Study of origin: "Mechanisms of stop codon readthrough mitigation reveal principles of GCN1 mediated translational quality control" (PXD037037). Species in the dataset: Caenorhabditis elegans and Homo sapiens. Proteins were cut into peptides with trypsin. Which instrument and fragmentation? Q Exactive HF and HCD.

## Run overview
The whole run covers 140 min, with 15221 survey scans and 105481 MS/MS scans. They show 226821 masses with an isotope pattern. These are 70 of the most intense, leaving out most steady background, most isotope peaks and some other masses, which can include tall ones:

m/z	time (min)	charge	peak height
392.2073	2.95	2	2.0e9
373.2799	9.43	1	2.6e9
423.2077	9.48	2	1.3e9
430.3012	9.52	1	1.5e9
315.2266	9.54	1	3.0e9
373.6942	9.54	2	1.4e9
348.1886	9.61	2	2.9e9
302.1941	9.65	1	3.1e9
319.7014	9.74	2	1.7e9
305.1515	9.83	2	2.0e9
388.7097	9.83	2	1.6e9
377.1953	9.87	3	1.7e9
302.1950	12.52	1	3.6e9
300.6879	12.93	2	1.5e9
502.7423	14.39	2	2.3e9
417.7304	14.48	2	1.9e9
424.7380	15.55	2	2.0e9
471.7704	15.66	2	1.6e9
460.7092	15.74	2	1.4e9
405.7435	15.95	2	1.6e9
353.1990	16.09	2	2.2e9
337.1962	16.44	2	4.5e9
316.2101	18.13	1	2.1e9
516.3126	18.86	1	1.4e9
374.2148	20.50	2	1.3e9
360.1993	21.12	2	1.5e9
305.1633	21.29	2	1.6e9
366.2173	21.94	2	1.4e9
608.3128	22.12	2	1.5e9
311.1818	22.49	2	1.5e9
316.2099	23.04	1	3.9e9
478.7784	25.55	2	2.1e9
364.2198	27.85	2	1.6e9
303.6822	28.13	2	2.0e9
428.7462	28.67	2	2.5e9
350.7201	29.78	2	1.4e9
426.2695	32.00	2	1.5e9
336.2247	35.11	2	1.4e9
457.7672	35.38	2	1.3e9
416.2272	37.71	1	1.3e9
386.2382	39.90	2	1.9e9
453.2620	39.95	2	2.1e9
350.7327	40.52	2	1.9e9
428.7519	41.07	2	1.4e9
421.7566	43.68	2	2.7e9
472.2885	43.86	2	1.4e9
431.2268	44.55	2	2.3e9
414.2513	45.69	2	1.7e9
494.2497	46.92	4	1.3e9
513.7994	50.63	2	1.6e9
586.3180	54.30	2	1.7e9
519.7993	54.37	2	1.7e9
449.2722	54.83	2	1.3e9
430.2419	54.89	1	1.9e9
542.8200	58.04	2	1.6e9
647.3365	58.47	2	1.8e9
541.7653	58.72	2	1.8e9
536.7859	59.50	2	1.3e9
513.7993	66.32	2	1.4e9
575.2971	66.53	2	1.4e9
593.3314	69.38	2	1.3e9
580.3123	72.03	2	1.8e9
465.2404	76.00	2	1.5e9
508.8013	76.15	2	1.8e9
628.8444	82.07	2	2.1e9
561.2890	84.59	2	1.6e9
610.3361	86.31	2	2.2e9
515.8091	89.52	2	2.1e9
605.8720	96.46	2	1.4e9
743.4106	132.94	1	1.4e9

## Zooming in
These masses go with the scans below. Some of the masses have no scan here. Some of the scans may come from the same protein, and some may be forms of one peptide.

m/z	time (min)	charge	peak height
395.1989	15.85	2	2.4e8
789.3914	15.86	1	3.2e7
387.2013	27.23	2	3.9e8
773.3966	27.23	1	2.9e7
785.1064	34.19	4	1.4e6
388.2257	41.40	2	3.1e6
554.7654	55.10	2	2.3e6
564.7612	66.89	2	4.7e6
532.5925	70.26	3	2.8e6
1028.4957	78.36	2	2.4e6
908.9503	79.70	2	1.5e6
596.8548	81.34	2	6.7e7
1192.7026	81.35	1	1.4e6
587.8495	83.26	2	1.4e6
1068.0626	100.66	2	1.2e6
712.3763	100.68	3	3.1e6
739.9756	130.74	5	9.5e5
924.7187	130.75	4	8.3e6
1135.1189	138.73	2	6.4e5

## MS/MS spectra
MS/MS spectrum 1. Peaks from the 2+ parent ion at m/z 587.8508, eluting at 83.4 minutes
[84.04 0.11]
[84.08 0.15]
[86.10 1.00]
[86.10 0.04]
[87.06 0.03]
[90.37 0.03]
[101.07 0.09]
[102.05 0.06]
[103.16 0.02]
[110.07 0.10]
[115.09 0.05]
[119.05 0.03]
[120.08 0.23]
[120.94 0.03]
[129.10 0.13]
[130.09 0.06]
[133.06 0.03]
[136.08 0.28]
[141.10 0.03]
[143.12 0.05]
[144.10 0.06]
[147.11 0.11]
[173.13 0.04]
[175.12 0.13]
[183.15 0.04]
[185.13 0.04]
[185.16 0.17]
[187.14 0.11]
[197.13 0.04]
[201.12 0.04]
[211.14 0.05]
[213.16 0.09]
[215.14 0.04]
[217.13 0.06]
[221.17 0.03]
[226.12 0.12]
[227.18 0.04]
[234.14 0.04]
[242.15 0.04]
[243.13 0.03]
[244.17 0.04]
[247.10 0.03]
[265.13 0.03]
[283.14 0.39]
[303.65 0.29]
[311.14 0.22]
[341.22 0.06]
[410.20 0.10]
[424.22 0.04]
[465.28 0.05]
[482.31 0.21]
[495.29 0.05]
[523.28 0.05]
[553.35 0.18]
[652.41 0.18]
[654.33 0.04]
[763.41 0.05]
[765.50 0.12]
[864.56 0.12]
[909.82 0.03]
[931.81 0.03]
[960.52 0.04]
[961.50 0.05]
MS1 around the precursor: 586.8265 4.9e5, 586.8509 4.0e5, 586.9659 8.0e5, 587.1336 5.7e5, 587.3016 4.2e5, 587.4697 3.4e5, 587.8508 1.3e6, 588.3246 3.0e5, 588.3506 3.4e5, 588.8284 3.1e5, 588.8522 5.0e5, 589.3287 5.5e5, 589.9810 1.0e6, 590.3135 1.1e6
Call: GD[Dehydrated]GVVLVAPPLR, probability 85%; else anything else, probability 15%
From: U6 snRNA-associated Sm-like protein LSm3 (LSM3, P62310, Homo sapiens)
Marked peaks: 86.10 immonium L/I | 175.12 y1 | 283.14 a4 | 311.14 b4 | 410.20 b5 | 465.28 y4-NH3 | 482.31 y4 | 495.29 a6 | 523.28 b6 | 553.35 y5 | 652.41 y6 | 765.50 y7 | 864.56 y8

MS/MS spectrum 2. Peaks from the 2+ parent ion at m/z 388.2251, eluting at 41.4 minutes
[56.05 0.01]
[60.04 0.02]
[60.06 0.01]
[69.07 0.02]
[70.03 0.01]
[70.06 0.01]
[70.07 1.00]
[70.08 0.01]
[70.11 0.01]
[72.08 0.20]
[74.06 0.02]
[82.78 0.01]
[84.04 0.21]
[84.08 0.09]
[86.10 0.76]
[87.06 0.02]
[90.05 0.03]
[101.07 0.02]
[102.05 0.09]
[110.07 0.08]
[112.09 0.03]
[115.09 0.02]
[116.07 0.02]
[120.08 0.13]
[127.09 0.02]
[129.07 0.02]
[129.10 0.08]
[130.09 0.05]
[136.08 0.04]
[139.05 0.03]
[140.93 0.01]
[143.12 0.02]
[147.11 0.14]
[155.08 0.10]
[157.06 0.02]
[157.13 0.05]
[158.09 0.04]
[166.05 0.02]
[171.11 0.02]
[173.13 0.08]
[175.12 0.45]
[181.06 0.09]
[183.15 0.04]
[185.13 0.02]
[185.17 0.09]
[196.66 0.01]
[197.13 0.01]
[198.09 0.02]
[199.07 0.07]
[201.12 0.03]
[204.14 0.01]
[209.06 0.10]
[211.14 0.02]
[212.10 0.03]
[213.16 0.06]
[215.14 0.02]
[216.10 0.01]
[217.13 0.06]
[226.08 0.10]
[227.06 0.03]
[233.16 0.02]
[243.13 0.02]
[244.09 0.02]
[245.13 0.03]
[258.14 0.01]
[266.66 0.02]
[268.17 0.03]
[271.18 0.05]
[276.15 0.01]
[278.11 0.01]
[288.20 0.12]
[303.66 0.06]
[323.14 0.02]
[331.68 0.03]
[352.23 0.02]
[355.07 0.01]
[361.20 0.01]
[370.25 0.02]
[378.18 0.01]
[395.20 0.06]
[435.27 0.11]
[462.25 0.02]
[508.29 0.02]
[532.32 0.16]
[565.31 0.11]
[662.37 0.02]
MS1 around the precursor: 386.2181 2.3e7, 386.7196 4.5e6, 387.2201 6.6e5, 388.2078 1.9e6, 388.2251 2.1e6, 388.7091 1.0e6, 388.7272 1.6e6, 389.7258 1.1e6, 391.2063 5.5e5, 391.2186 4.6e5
Call: IPGIYGR, probability 95%
From: Structural maintenance of chromosomes protein 4 (SMC4, Q9NTJ3, Homo sapiens)
Marked peaks: 70.07 immonium P | 86.10 immonium L/I | 112.09 immonium R-NH3 | 127.09 int. PG-CO | 136.08 immonium Y | 143.12 int. GI-CO | 155.08 int. PG | 158.09 y1-NH3 | 171.11 int. GI | 175.12 y1 | 183.15 a2 | 211.14 b2 | 268.17 b3 | 331.68 y6 2+ | 378.18 y3-NH3 | 395.20 y3 | 508.29 y4 | 565.31 y5 | 662.37 y6

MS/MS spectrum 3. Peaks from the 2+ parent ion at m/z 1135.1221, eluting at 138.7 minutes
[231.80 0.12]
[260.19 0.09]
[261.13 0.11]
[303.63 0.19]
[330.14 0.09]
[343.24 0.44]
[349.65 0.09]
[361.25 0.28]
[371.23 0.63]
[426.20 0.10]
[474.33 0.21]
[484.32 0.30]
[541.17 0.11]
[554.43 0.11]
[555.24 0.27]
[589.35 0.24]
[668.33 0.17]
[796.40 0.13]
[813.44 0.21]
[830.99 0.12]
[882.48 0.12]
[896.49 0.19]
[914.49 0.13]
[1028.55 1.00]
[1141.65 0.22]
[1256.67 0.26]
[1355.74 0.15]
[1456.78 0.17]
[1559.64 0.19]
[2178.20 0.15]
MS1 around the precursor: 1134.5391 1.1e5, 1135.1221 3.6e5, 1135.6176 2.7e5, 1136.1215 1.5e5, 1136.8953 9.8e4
Call: [Formyl]-KTILSNQTVDIPENVDITLK, probability 90%
From: Large ribosomal subunit protein uL6 (RPL9, P32969, Homo sapiens)
Marked peaks: 260.19 y2 | 330.14 int. SNQ | 343.24 a3 | 361.25 y3 | 371.23 b3 | 474.33 y4 | 484.32 b4 | 555.24 int. PENVD | 589.35 y5 | 796.40 b7-NH3 | 813.44 b7 | 896.49 b8-H2O | 914.49 b8 | 1028.55 y9 | 1141.65 y10 | 1256.67 y11 | 1355.74 y12 | 1456.78 y13

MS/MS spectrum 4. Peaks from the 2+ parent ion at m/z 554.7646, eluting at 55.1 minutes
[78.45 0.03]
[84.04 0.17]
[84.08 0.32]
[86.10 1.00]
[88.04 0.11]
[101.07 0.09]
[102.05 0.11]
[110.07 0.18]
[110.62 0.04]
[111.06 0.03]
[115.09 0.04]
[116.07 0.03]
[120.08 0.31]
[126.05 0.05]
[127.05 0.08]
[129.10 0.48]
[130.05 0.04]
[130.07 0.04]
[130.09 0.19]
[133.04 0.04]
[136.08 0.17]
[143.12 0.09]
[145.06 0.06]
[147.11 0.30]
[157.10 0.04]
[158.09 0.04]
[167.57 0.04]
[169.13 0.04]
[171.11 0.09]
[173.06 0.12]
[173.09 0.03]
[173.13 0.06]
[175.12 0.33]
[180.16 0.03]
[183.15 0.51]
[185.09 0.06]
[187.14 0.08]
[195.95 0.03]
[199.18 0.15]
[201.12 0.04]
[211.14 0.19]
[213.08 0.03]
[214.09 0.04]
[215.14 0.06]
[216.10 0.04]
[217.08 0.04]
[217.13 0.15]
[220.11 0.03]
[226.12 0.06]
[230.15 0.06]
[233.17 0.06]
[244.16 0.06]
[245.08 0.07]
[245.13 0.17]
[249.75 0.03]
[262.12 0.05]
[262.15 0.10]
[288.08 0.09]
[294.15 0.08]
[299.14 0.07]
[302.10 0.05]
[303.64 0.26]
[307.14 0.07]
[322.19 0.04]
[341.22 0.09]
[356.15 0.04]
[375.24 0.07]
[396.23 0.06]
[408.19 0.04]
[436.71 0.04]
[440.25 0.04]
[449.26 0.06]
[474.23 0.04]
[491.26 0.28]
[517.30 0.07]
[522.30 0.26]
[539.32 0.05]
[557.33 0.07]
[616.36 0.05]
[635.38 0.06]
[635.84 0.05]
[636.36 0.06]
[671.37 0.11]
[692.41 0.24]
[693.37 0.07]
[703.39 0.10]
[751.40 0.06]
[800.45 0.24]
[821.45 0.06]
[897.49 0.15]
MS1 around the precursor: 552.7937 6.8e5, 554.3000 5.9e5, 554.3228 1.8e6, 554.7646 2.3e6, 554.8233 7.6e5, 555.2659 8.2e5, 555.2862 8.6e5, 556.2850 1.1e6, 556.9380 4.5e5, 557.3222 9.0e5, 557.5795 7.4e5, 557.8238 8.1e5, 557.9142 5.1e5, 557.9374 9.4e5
Call: GDDEGIFISR, probability 99%
From: Protein scribble homolog (SCRIB, Q14160, Homo sapiens)
Marked peaks: 84.04 immonium E-H2O | 86.10 immonium L/I | 88.04 immonium D | 102.05 immonium E | 120.08 immonium F | 145.06 a2 | 158.09 y1-NH3 | 173.06 b2 | 175.12 y1 | 288.08 b3 | 302.10 int. DEG | 375.24 y3 | 522.30 y4 | 635.38 y5 | 692.41 y6 | 821.45 y7

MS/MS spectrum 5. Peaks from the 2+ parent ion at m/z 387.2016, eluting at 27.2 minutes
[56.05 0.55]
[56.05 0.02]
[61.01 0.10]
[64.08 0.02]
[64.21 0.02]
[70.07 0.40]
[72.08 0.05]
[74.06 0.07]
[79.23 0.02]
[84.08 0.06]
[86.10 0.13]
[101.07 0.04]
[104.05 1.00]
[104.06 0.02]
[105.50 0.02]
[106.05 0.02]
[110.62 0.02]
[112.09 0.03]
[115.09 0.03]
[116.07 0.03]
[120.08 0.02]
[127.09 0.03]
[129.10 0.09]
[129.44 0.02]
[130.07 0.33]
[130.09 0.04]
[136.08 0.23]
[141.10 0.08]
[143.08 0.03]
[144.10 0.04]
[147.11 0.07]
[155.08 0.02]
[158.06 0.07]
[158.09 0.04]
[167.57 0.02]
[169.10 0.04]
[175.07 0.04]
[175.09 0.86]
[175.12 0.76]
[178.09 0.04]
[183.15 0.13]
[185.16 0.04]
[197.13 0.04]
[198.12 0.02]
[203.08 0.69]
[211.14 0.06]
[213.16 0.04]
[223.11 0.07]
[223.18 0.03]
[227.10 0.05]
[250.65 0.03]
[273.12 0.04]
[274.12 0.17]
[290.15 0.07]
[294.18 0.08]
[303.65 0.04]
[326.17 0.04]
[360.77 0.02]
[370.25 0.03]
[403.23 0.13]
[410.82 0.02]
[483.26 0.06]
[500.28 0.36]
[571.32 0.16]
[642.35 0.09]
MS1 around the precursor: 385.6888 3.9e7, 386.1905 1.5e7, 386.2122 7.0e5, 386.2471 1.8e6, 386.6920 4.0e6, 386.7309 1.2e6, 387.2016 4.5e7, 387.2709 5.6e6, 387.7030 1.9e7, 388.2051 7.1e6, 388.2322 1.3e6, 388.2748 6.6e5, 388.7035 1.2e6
Call: MAAPIDR, probability 99%
From: Heterogeneous nuclear ribonucleoprotein M (HNRNPM, P52272, Homo sapiens)
Marked peaks: 70.07 immonium P | 86.10 immonium L/I | 104.05 immonium M | 112.09 immonium R-NH3 | 115.09 int. AA-CO | 141.10 int. AP-CO | 143.08 int. AA | 158.09 y1-NH3 | 169.10 int. AP | 175.09 a2 | 175.12 y1 | 183.15 int. PI-CO | 203.08 b2 | 211.14 int. PI | 250.65 y4 2+ | 273.12 y2-NH3 | 274.12 b3 | 290.15 y2 | 403.23 y3 | 483.26 y4-NH3 | 500.28 y4 | 571.32 y5 | 642.35 y6

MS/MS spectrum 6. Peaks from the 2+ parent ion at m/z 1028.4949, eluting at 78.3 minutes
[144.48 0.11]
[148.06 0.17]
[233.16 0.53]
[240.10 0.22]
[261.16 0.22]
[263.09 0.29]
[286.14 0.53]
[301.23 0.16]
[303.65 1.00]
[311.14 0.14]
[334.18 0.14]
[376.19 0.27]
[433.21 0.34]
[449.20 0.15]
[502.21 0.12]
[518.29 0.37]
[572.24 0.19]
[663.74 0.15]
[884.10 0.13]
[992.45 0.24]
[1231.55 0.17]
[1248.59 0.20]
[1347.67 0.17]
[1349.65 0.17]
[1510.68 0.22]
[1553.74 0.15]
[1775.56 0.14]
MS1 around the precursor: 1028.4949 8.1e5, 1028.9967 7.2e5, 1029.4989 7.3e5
Call: FLDGIYVSEK[Carbamidomethyl]GTVQQADE, probability 40%; else anything else, probability 60%
From: Large ribosomal subunit protein uL6 (RPL9, P32969, Homo sapiens), if the peptide is right
Marked peaks: 148.06 y1 | 233.16 a2 | 261.16 b2 | 263.09 y2 | 286.14 int. LDG | 334.18 int. GIY | 376.19 b3 | 433.21 b4 | 449.20 int. DGIY | 572.24 y5-H2O | 1231.55 y11-NH3 | 1248.59 y11 | 1347.67 y12 | 1349.65 b12-H2O | 1510.68 y13

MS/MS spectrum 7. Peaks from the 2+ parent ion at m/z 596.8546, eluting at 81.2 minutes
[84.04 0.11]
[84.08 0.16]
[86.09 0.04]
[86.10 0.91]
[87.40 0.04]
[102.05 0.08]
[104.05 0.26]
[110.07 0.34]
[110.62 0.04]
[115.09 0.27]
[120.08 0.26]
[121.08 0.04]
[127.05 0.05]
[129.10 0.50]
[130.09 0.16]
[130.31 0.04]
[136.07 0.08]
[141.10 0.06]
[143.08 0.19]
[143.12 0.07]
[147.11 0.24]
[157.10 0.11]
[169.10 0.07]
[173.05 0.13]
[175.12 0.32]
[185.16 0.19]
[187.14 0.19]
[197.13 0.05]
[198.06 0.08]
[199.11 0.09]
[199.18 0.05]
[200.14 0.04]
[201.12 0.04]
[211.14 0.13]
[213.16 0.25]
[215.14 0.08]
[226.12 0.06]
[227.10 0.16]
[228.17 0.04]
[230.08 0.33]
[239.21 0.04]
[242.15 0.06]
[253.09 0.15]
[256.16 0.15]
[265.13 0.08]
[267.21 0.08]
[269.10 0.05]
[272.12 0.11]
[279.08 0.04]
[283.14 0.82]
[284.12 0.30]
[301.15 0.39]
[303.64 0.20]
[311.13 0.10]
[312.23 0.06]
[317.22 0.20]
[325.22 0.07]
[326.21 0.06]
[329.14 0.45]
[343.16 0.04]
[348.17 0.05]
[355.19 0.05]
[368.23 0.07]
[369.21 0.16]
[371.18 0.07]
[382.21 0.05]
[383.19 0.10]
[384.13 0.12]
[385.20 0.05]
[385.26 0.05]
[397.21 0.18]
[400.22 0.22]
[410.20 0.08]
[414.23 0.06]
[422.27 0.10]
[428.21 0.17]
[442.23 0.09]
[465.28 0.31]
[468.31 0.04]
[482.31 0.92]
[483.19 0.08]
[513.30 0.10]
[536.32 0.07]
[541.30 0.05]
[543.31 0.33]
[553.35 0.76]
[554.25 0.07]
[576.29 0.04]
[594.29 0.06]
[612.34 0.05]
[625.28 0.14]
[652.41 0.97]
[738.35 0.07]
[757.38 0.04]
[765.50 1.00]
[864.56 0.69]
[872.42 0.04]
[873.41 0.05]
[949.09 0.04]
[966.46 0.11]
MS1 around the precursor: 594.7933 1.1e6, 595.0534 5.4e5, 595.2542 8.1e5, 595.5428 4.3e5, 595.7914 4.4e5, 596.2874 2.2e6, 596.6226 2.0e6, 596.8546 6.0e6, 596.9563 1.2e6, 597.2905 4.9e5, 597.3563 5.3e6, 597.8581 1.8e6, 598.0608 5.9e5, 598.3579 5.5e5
Compared with scan 1, this peptide measures about 18.01 Da heavier. Shared peaks include scan 1's y1, y4, y5, y6, y7 and y8. Moved by the same mass: that scan's b4 to 329.14, b5 to 428.21, b6 to 541.30.
Call: GDGVVLVAPPLR, probability 99%
From: U6 snRNA-associated Sm-like protein LSm3 (LSM3, P62310, Homo sapiens)
Marked peaks: 86.10 immonium L/I | 129.10 int. GV-CO | 141.10 int. AP-CO | 157.10 int. GV | 169.10 int. AP | 173.05 b2 | 175.12 y1 | 185.16 int. VL-CO | 211.14 int. PL | 213.16 int. VL | 230.08 b3 | 256.16 int. GVV | 272.12 int. DGV | 301.15 a4 | 311.13 b4-H2O | 312.23 int. VVL | 329.14 b4 | 368.23 y3-NH3 | 385.26 y3 | 400.22 a5 | 410.20 b5-H2O | 428.21 b5 | 465.28 y4-NH3 | 482.31 y4 | 513.30 a6 | 536.32 y5-NH3 | 541.30 b6 | 553.35 y5 | 652.41 y6 | 765.50 y7 | 864.56 y8

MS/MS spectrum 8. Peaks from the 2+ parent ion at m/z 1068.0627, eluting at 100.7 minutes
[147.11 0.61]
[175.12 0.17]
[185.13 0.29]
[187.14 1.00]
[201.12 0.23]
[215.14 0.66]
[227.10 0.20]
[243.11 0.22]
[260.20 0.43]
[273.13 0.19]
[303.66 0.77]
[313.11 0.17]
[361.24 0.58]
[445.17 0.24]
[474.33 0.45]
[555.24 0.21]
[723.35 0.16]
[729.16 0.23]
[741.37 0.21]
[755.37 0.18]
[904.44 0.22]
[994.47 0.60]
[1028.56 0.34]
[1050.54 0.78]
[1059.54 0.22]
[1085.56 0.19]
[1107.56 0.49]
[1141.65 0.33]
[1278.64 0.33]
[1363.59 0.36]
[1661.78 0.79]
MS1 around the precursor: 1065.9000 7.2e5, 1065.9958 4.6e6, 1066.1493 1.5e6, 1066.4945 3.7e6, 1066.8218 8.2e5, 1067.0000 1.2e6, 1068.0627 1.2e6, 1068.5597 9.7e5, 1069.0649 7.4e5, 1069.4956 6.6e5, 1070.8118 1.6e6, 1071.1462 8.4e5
Relative to scan 3, this peptide measures about 134.12 Da lighter. Recurring here: that scan's y2, y3, y4, y9 and y10.
Call: TILSNQTVDIPENVDITLK, carrying a sodium ion in place of a proton (+21.982 Da) at an undetermined site, probability 90%
From: Large ribosomal subunit protein uL6 (RPL9, P32969, Homo sapiens)
Marked peaks: 147.11 y1 | 187.14 a2 | 201.12 int. LS | 215.14 b2 | 227.10 int. PE | 243.11 int. NQ | 260.20 y2 | 361.24 y3 | 474.33 y4 | 555.24 int. PENVD | 741.37 b7-NH3 | 904.44 y16 2+ | 994.47 b9 | 1028.56 y9 | 1059.54 precursor-NH3 2+ | 1107.56 b10 | 1141.65 y10 | 1278.64 y11 | 1661.78 b15

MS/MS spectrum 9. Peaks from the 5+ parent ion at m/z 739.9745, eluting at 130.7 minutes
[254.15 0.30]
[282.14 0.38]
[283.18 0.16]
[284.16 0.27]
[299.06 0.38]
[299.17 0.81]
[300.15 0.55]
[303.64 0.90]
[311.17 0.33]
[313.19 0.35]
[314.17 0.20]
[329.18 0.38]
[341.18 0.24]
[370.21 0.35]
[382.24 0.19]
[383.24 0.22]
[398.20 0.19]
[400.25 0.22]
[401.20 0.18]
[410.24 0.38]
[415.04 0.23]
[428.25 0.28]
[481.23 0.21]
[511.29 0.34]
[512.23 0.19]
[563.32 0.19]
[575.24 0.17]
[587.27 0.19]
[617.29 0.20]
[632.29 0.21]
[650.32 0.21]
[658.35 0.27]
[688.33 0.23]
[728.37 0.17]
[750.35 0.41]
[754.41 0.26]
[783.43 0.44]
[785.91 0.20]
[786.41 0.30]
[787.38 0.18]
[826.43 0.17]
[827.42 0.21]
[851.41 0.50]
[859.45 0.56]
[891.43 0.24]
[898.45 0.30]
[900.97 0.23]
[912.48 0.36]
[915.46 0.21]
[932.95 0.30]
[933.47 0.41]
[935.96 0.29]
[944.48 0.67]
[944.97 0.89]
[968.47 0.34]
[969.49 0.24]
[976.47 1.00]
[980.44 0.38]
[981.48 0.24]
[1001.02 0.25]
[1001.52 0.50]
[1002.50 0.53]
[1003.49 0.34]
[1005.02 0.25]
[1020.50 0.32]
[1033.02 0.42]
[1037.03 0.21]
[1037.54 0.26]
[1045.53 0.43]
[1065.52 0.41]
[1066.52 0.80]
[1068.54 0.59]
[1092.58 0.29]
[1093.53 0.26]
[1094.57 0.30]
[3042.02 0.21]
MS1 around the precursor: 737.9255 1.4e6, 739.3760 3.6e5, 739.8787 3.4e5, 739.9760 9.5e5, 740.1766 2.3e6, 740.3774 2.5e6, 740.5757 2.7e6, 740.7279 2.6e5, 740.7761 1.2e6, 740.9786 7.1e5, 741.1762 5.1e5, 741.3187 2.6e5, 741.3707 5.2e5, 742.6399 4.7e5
Call: GIGTVTFEQSIEAVQAISM[Oxidation]FNGQLLFDRPM[Oxidation]HVK, probability 90%
From: Heterogeneous nuclear ribonucleoprotein M (HNRNPM, P52272, Homo sapiens)
Marked peaks: 299.17 int. AVQ | 300.15 y7 3+ | 311.17 b4-H2O | 313.19 int. QAI | 314.17 y5 2+ | 329.18 b4 | 370.21 int. AVQA | 383.24 y3 | 400.25 a5 | 401.20 int. SIEA | 410.24 b5-H2O | 428.25 b5 | 511.29 b6-H2O | 658.35 b7-H2O | 783.43 y6 | 785.91 y13 2+ | 786.41 y13 2+ isotope | 859.45 y14 2+ | 898.45 y7 | 915.46 b9-H2O | 933.47 b9 | 944.48 y16-CH4SO 2+ | 976.47 y16 2+ | 1001.02 y17-CH4SO 2+ | 1001.52 y17-CH4SO 2+ isotope | 1002.50 b10-H2O | 1020.50 b10 | 1033.02 y17 2+ | 1045.53 y8 | 1068.54 y18 2+

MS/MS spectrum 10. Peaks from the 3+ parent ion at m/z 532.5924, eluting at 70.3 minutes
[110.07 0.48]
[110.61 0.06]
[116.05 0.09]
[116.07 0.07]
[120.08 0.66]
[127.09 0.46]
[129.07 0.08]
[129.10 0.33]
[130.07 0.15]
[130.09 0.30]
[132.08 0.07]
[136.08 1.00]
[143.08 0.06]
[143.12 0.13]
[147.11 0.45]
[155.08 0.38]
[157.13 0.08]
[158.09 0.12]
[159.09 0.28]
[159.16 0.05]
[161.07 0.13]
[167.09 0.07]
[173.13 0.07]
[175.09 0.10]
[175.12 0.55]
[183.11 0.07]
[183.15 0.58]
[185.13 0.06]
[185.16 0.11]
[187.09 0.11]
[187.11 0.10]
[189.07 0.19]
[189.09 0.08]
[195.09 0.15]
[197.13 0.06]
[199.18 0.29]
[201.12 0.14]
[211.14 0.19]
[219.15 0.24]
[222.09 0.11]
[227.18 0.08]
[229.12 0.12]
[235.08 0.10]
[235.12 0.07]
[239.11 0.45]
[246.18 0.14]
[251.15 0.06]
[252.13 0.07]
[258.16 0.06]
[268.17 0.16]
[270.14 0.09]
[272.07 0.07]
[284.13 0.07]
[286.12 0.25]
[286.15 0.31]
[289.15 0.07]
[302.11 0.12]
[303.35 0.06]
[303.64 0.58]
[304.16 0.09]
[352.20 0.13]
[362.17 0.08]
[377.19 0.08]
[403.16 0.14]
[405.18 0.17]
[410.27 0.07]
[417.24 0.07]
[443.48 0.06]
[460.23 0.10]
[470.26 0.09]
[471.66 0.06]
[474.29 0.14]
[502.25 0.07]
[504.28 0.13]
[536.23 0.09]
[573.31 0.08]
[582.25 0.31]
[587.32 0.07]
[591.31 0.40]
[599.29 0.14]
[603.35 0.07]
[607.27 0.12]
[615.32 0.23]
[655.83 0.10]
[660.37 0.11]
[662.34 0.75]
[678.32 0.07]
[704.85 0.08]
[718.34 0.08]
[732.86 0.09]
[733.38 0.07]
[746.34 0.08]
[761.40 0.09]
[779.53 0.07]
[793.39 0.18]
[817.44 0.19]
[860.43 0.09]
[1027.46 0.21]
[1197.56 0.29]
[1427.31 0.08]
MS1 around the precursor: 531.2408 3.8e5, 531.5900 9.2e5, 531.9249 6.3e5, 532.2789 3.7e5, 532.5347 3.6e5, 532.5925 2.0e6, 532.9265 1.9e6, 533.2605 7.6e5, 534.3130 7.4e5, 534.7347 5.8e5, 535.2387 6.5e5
Call: MGPLGLD[Dehydrated]HMASSIER, probability 90%
From: Heterogeneous nuclear ribonucleoprotein M (HNRNPM, P52272, Homo sapiens)
Marked peaks: 110.07 immonium H | 158.09 y1-NH3 | 161.07 a2 | 175.12 y1 | 189.07 b2 | 268.17 int. GPL | 286.12 b3 | 304.16 y2 | 405.18 int. GLD[Dehydrated]H | 417.24 y3 | 504.28 y4 | 591.31 y5 | 599.29 y11 2+ | 655.83 y12 2+ | 662.34 y6 | 732.86 y14 2+ | 793.39 y7 | 1027.46 y9 | 1197.56 y11

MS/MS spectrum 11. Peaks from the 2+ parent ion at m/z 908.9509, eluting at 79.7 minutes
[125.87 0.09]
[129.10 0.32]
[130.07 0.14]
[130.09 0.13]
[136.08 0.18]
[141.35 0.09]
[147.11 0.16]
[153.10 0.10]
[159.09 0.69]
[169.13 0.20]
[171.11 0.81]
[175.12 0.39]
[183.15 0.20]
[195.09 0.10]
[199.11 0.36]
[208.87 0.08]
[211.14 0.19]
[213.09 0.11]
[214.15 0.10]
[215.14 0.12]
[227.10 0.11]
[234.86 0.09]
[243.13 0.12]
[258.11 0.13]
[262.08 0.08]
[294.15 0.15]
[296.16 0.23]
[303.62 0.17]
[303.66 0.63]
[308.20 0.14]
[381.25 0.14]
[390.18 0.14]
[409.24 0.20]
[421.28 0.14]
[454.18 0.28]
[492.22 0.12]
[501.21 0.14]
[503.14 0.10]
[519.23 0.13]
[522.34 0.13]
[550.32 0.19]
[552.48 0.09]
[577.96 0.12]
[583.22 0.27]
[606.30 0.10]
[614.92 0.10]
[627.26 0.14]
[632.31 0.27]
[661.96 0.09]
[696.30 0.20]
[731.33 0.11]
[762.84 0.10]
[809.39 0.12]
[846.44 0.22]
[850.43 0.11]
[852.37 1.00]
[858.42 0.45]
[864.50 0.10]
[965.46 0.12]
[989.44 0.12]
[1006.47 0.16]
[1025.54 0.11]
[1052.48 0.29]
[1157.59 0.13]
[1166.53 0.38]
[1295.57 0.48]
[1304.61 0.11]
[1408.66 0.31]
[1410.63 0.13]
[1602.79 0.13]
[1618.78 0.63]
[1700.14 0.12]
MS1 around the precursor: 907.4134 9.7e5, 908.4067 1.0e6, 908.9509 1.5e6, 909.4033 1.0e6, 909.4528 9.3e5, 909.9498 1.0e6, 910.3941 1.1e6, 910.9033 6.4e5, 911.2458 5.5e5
Call: TPPLLENSLPQC[Carbamidomethyl]YQ[Deamidated]R, probability 90%; else TPPLLENSLPQ[Deamidated]C[Carbamidomethyl]YQR, probability 5%
Too few site-determining ions to place the modification firmly.
From: Zinc transporter 7 (SLC30A7, Q8NEW0, Homo sapiens)
Marked peaks, assuming the first: 136.08 immonium Y | 171.11 a2 | 175.12 y1 | 183.15 int. PL-CO | 199.11 b2 | 211.14 int. PL | 215.14 int. LE-CO | 243.13 int. LE | 296.16 b3 | 308.20 int. PPL | 409.24 b4 | 421.28 int. PPLL | 522.34 b5 | 627.26 y4 | 852.37 y6 | 858.42 y14 2+ | 965.46 y7 | 1052.48 y8 | 1166.53 y9 | 1295.57 y10 | 1408.66 y11 | 1618.78 y13

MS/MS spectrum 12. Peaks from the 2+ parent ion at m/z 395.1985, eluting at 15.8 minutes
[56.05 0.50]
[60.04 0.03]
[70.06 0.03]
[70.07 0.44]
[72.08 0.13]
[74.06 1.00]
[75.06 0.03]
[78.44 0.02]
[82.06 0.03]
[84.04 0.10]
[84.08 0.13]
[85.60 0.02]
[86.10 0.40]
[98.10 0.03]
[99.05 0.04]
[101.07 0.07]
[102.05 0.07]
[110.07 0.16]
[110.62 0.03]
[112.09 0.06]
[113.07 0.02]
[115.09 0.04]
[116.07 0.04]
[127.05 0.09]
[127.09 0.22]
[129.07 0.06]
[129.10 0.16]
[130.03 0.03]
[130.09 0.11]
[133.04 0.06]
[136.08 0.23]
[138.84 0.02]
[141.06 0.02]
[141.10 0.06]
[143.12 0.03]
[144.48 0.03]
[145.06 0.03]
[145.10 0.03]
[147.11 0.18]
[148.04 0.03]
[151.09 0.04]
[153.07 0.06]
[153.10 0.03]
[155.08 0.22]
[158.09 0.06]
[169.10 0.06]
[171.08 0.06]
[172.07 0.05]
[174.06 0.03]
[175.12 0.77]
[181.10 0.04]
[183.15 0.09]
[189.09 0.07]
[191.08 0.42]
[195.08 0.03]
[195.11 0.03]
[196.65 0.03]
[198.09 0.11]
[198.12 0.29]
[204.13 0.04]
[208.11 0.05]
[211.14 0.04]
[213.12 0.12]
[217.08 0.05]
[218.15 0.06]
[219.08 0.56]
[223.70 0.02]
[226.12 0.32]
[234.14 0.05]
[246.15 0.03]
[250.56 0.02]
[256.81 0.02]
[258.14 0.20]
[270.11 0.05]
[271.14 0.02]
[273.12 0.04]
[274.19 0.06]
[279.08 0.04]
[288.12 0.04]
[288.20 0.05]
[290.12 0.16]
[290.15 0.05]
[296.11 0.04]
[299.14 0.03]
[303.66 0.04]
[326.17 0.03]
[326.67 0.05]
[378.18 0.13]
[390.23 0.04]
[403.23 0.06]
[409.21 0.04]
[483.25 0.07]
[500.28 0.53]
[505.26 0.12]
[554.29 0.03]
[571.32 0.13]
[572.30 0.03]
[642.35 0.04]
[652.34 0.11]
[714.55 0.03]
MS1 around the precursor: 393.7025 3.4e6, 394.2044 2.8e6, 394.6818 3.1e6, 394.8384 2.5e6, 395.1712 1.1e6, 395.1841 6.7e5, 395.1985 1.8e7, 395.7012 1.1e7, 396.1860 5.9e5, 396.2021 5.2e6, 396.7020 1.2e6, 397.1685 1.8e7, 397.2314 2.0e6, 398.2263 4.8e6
Against scan 5, the neutral mass is about 15.99 Da heavier. The peaks in common include that scan's y1, y2, y3, y4, y5 and y6. Shifted by that mass: that scan's b2 to 219.08, b3 to 290.12.
Call: M[Oxidation]AAPIDR, probability 99%
From: Heterogeneous nuclear ribonucleoprotein M (HNRNPM, P52272, Homo sapiens)
Marked peaks: 70.07 immonium P | 86.10 immonium L/I | 112.09 immonium R-NH3 | 155.08 b2-CH4SO | 158.09 y1-NH3 | 175.12 y1 | 191.08 a2 | 219.08 b2 | 226.12 b3-CH4SO | 273.12 y2-NH3 | 290.12 b3 | 290.15 y2 | 326.17 int. PID | 403.23 y3 | 483.25 y4-NH3 | 500.28 y4 | 554.29 y5-NH3 | 571.32 y5 | 642.35 y6

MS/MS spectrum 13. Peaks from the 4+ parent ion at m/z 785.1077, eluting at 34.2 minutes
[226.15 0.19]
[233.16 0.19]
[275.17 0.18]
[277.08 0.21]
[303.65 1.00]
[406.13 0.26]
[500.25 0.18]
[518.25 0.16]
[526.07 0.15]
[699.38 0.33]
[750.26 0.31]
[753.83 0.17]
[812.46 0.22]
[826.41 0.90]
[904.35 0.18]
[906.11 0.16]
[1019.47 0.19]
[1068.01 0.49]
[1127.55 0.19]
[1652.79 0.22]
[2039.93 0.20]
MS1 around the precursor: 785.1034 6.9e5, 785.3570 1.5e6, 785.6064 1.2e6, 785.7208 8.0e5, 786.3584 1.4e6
Call: M[Oxidation]EEESGAPGVPSGNGAPGPK[Carboxymethyl]GEGERPAQNEK, probability 30%; else anything else, probability 70%
From: Heterogeneous nuclear ribonucleoprotein M (HNRNPM, P52272, Homo sapiens), if the peptide is right
Marked peaks: 277.08 b2 | 406.13 b3 | 500.25 y4-H2O | 518.25 y4 | 750.26 b7 | 826.41 y15 2+ | 904.35 b9 | 1019.47 y20 2+ | 1068.01 y21 2+

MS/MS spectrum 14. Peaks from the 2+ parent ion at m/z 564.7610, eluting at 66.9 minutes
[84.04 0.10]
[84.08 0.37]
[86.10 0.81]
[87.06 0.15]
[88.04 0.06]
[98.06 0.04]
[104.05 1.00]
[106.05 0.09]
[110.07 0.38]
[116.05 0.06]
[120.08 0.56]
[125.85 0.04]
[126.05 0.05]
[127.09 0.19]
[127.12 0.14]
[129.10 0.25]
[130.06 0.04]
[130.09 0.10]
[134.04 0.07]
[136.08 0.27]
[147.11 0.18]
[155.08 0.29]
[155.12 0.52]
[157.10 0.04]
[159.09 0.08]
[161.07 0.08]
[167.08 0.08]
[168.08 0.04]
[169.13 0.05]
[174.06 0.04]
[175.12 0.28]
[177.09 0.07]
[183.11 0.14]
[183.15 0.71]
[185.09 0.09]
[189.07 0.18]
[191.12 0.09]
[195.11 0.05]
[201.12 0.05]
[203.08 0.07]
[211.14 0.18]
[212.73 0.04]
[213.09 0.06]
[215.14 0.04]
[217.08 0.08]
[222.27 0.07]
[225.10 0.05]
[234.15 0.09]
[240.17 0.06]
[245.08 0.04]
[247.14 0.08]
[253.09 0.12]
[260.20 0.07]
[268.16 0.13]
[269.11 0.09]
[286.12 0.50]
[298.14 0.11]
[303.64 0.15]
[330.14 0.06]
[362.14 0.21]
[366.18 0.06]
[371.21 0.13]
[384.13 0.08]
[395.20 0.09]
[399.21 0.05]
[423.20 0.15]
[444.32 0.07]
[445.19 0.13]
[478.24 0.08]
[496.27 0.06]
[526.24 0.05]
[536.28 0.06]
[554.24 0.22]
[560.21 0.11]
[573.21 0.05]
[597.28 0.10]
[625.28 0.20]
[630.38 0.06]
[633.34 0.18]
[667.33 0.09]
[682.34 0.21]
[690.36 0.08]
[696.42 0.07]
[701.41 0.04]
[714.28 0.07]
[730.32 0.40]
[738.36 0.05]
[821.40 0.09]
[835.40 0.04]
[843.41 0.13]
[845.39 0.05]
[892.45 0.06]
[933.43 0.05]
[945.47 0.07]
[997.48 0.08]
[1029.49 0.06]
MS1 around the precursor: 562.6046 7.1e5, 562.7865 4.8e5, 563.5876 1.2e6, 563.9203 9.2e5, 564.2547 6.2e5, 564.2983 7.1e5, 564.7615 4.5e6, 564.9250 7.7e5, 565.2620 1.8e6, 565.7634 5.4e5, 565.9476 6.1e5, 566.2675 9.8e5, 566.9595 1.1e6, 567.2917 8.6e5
Relative to scan 10, this peptide measures about 467.25 Da lighter. Shared peaks include that scan's b2 and b3. Moved by the same mass: that scan's y9 to 560.21 (y5 here), y11 to 730.32 (y7 here).
Call: MGPLGLDHMAS, probability 99%
From: Heterogeneous nuclear ribonucleoprotein M (HNRNPM, P52272, Homo sapiens)
Marked peaks: 86.10 immonium L/I | 88.04 y1-H2O | 104.05 immonium M | 106.05 y1 | 110.07 immonium H | 161.07 a2 | 177.09 y2 | 189.07 b2 | 268.16 int. GPL | 286.12 b3 | 366.18 int. LDH | 384.13 int. DHM | 399.21 b4 | 423.20 int. GLDH | 445.19 y4 | 496.27 int. PLGLD | 560.21 y5 | 633.34 int. PLGLDH | 730.32 y7 | 821.40 b8 | 843.41 y8 | 997.48 y10

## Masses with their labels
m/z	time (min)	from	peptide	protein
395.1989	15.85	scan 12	M[Oxidation]AAPIDR	HNRNPM
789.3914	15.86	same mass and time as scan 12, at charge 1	M[Oxidation]AAPIDR	HNRNPM
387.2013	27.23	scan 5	MAAPIDR	HNRNPM
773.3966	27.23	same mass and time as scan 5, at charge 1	MAAPIDR	HNRNPM
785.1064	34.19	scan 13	M[Oxidation]EEESGAPGVPSGNGAPGPK[Carboxymethyl]GEGERPAQNEK (only a guess)	HNRNPM, if the peptide is right
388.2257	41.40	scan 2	IPGIYGR	SMC4
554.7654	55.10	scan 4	GDDEGIFISR	SCRIB
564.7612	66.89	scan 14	MGPLGLDHMAS	HNRNPM
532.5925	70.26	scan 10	MGPLGLD[Dehydrated]HMASSIER	HNRNPM
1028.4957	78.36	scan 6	FLDGIYVSEK[Carbamidomethyl]GTVQQADE (only a guess)	RPL9, if the peptide is right
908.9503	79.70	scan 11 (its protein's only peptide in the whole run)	TPPLLENSLPQC[Carbamidomethyl]YQ[Deamidated]R (site uncertain)	SLC30A7 (rests on one peptide)
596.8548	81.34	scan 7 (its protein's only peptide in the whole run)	GDGVVLVAPPLR	LSM3 (rests on one peptide)
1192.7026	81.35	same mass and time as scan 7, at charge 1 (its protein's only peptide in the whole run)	GDGVVLVAPPLR	LSM3 (rests on one peptide)
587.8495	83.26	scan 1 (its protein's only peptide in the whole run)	GD[Dehydrated]GVVLVAPPLR	LSM3 (rests on one peptide)
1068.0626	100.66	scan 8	TILSNQTVDIPENVDITLK + a sodium ion in place of a proton (+21.982 Da) (site open)	RPL9
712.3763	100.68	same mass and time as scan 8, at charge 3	TILSNQTVDIPENVDITLK plus a sodium ion in place of a proton (+21.982 Da), site not determined	RPL9
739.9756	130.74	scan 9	GIGTVTFEQSIEAVQAISM[Oxidation]FNGQLLFDRPM[Oxidation]HVK	HNRNPM
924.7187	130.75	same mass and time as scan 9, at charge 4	GIGTVTFEQSIEAVQAISM[Oxidation]FNGQLLFDRPM[Oxidation]HVK	HNRNPM
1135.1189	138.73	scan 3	[Formyl]-KTILSNQTVDIPENVDITLK	RPL9

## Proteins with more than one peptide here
- Scans 3 and 8: 2 peptides of Large ribosomal subunit protein uL6 (RPL9, P32969, Homo sapiens). These scans cover residues 2-21 of its 192 residues. Scan 6 may belong here too.
- Scans 5, 9, 10, 12 and 14: 4 peptides of Heterogeneous nuclear ribonucleoprotein M (HNRNPM, P52272, Homo sapiens). These scans cover residues 245-277, 457-471 and 497-503 of its 730 residues. Scan 13 may belong here too.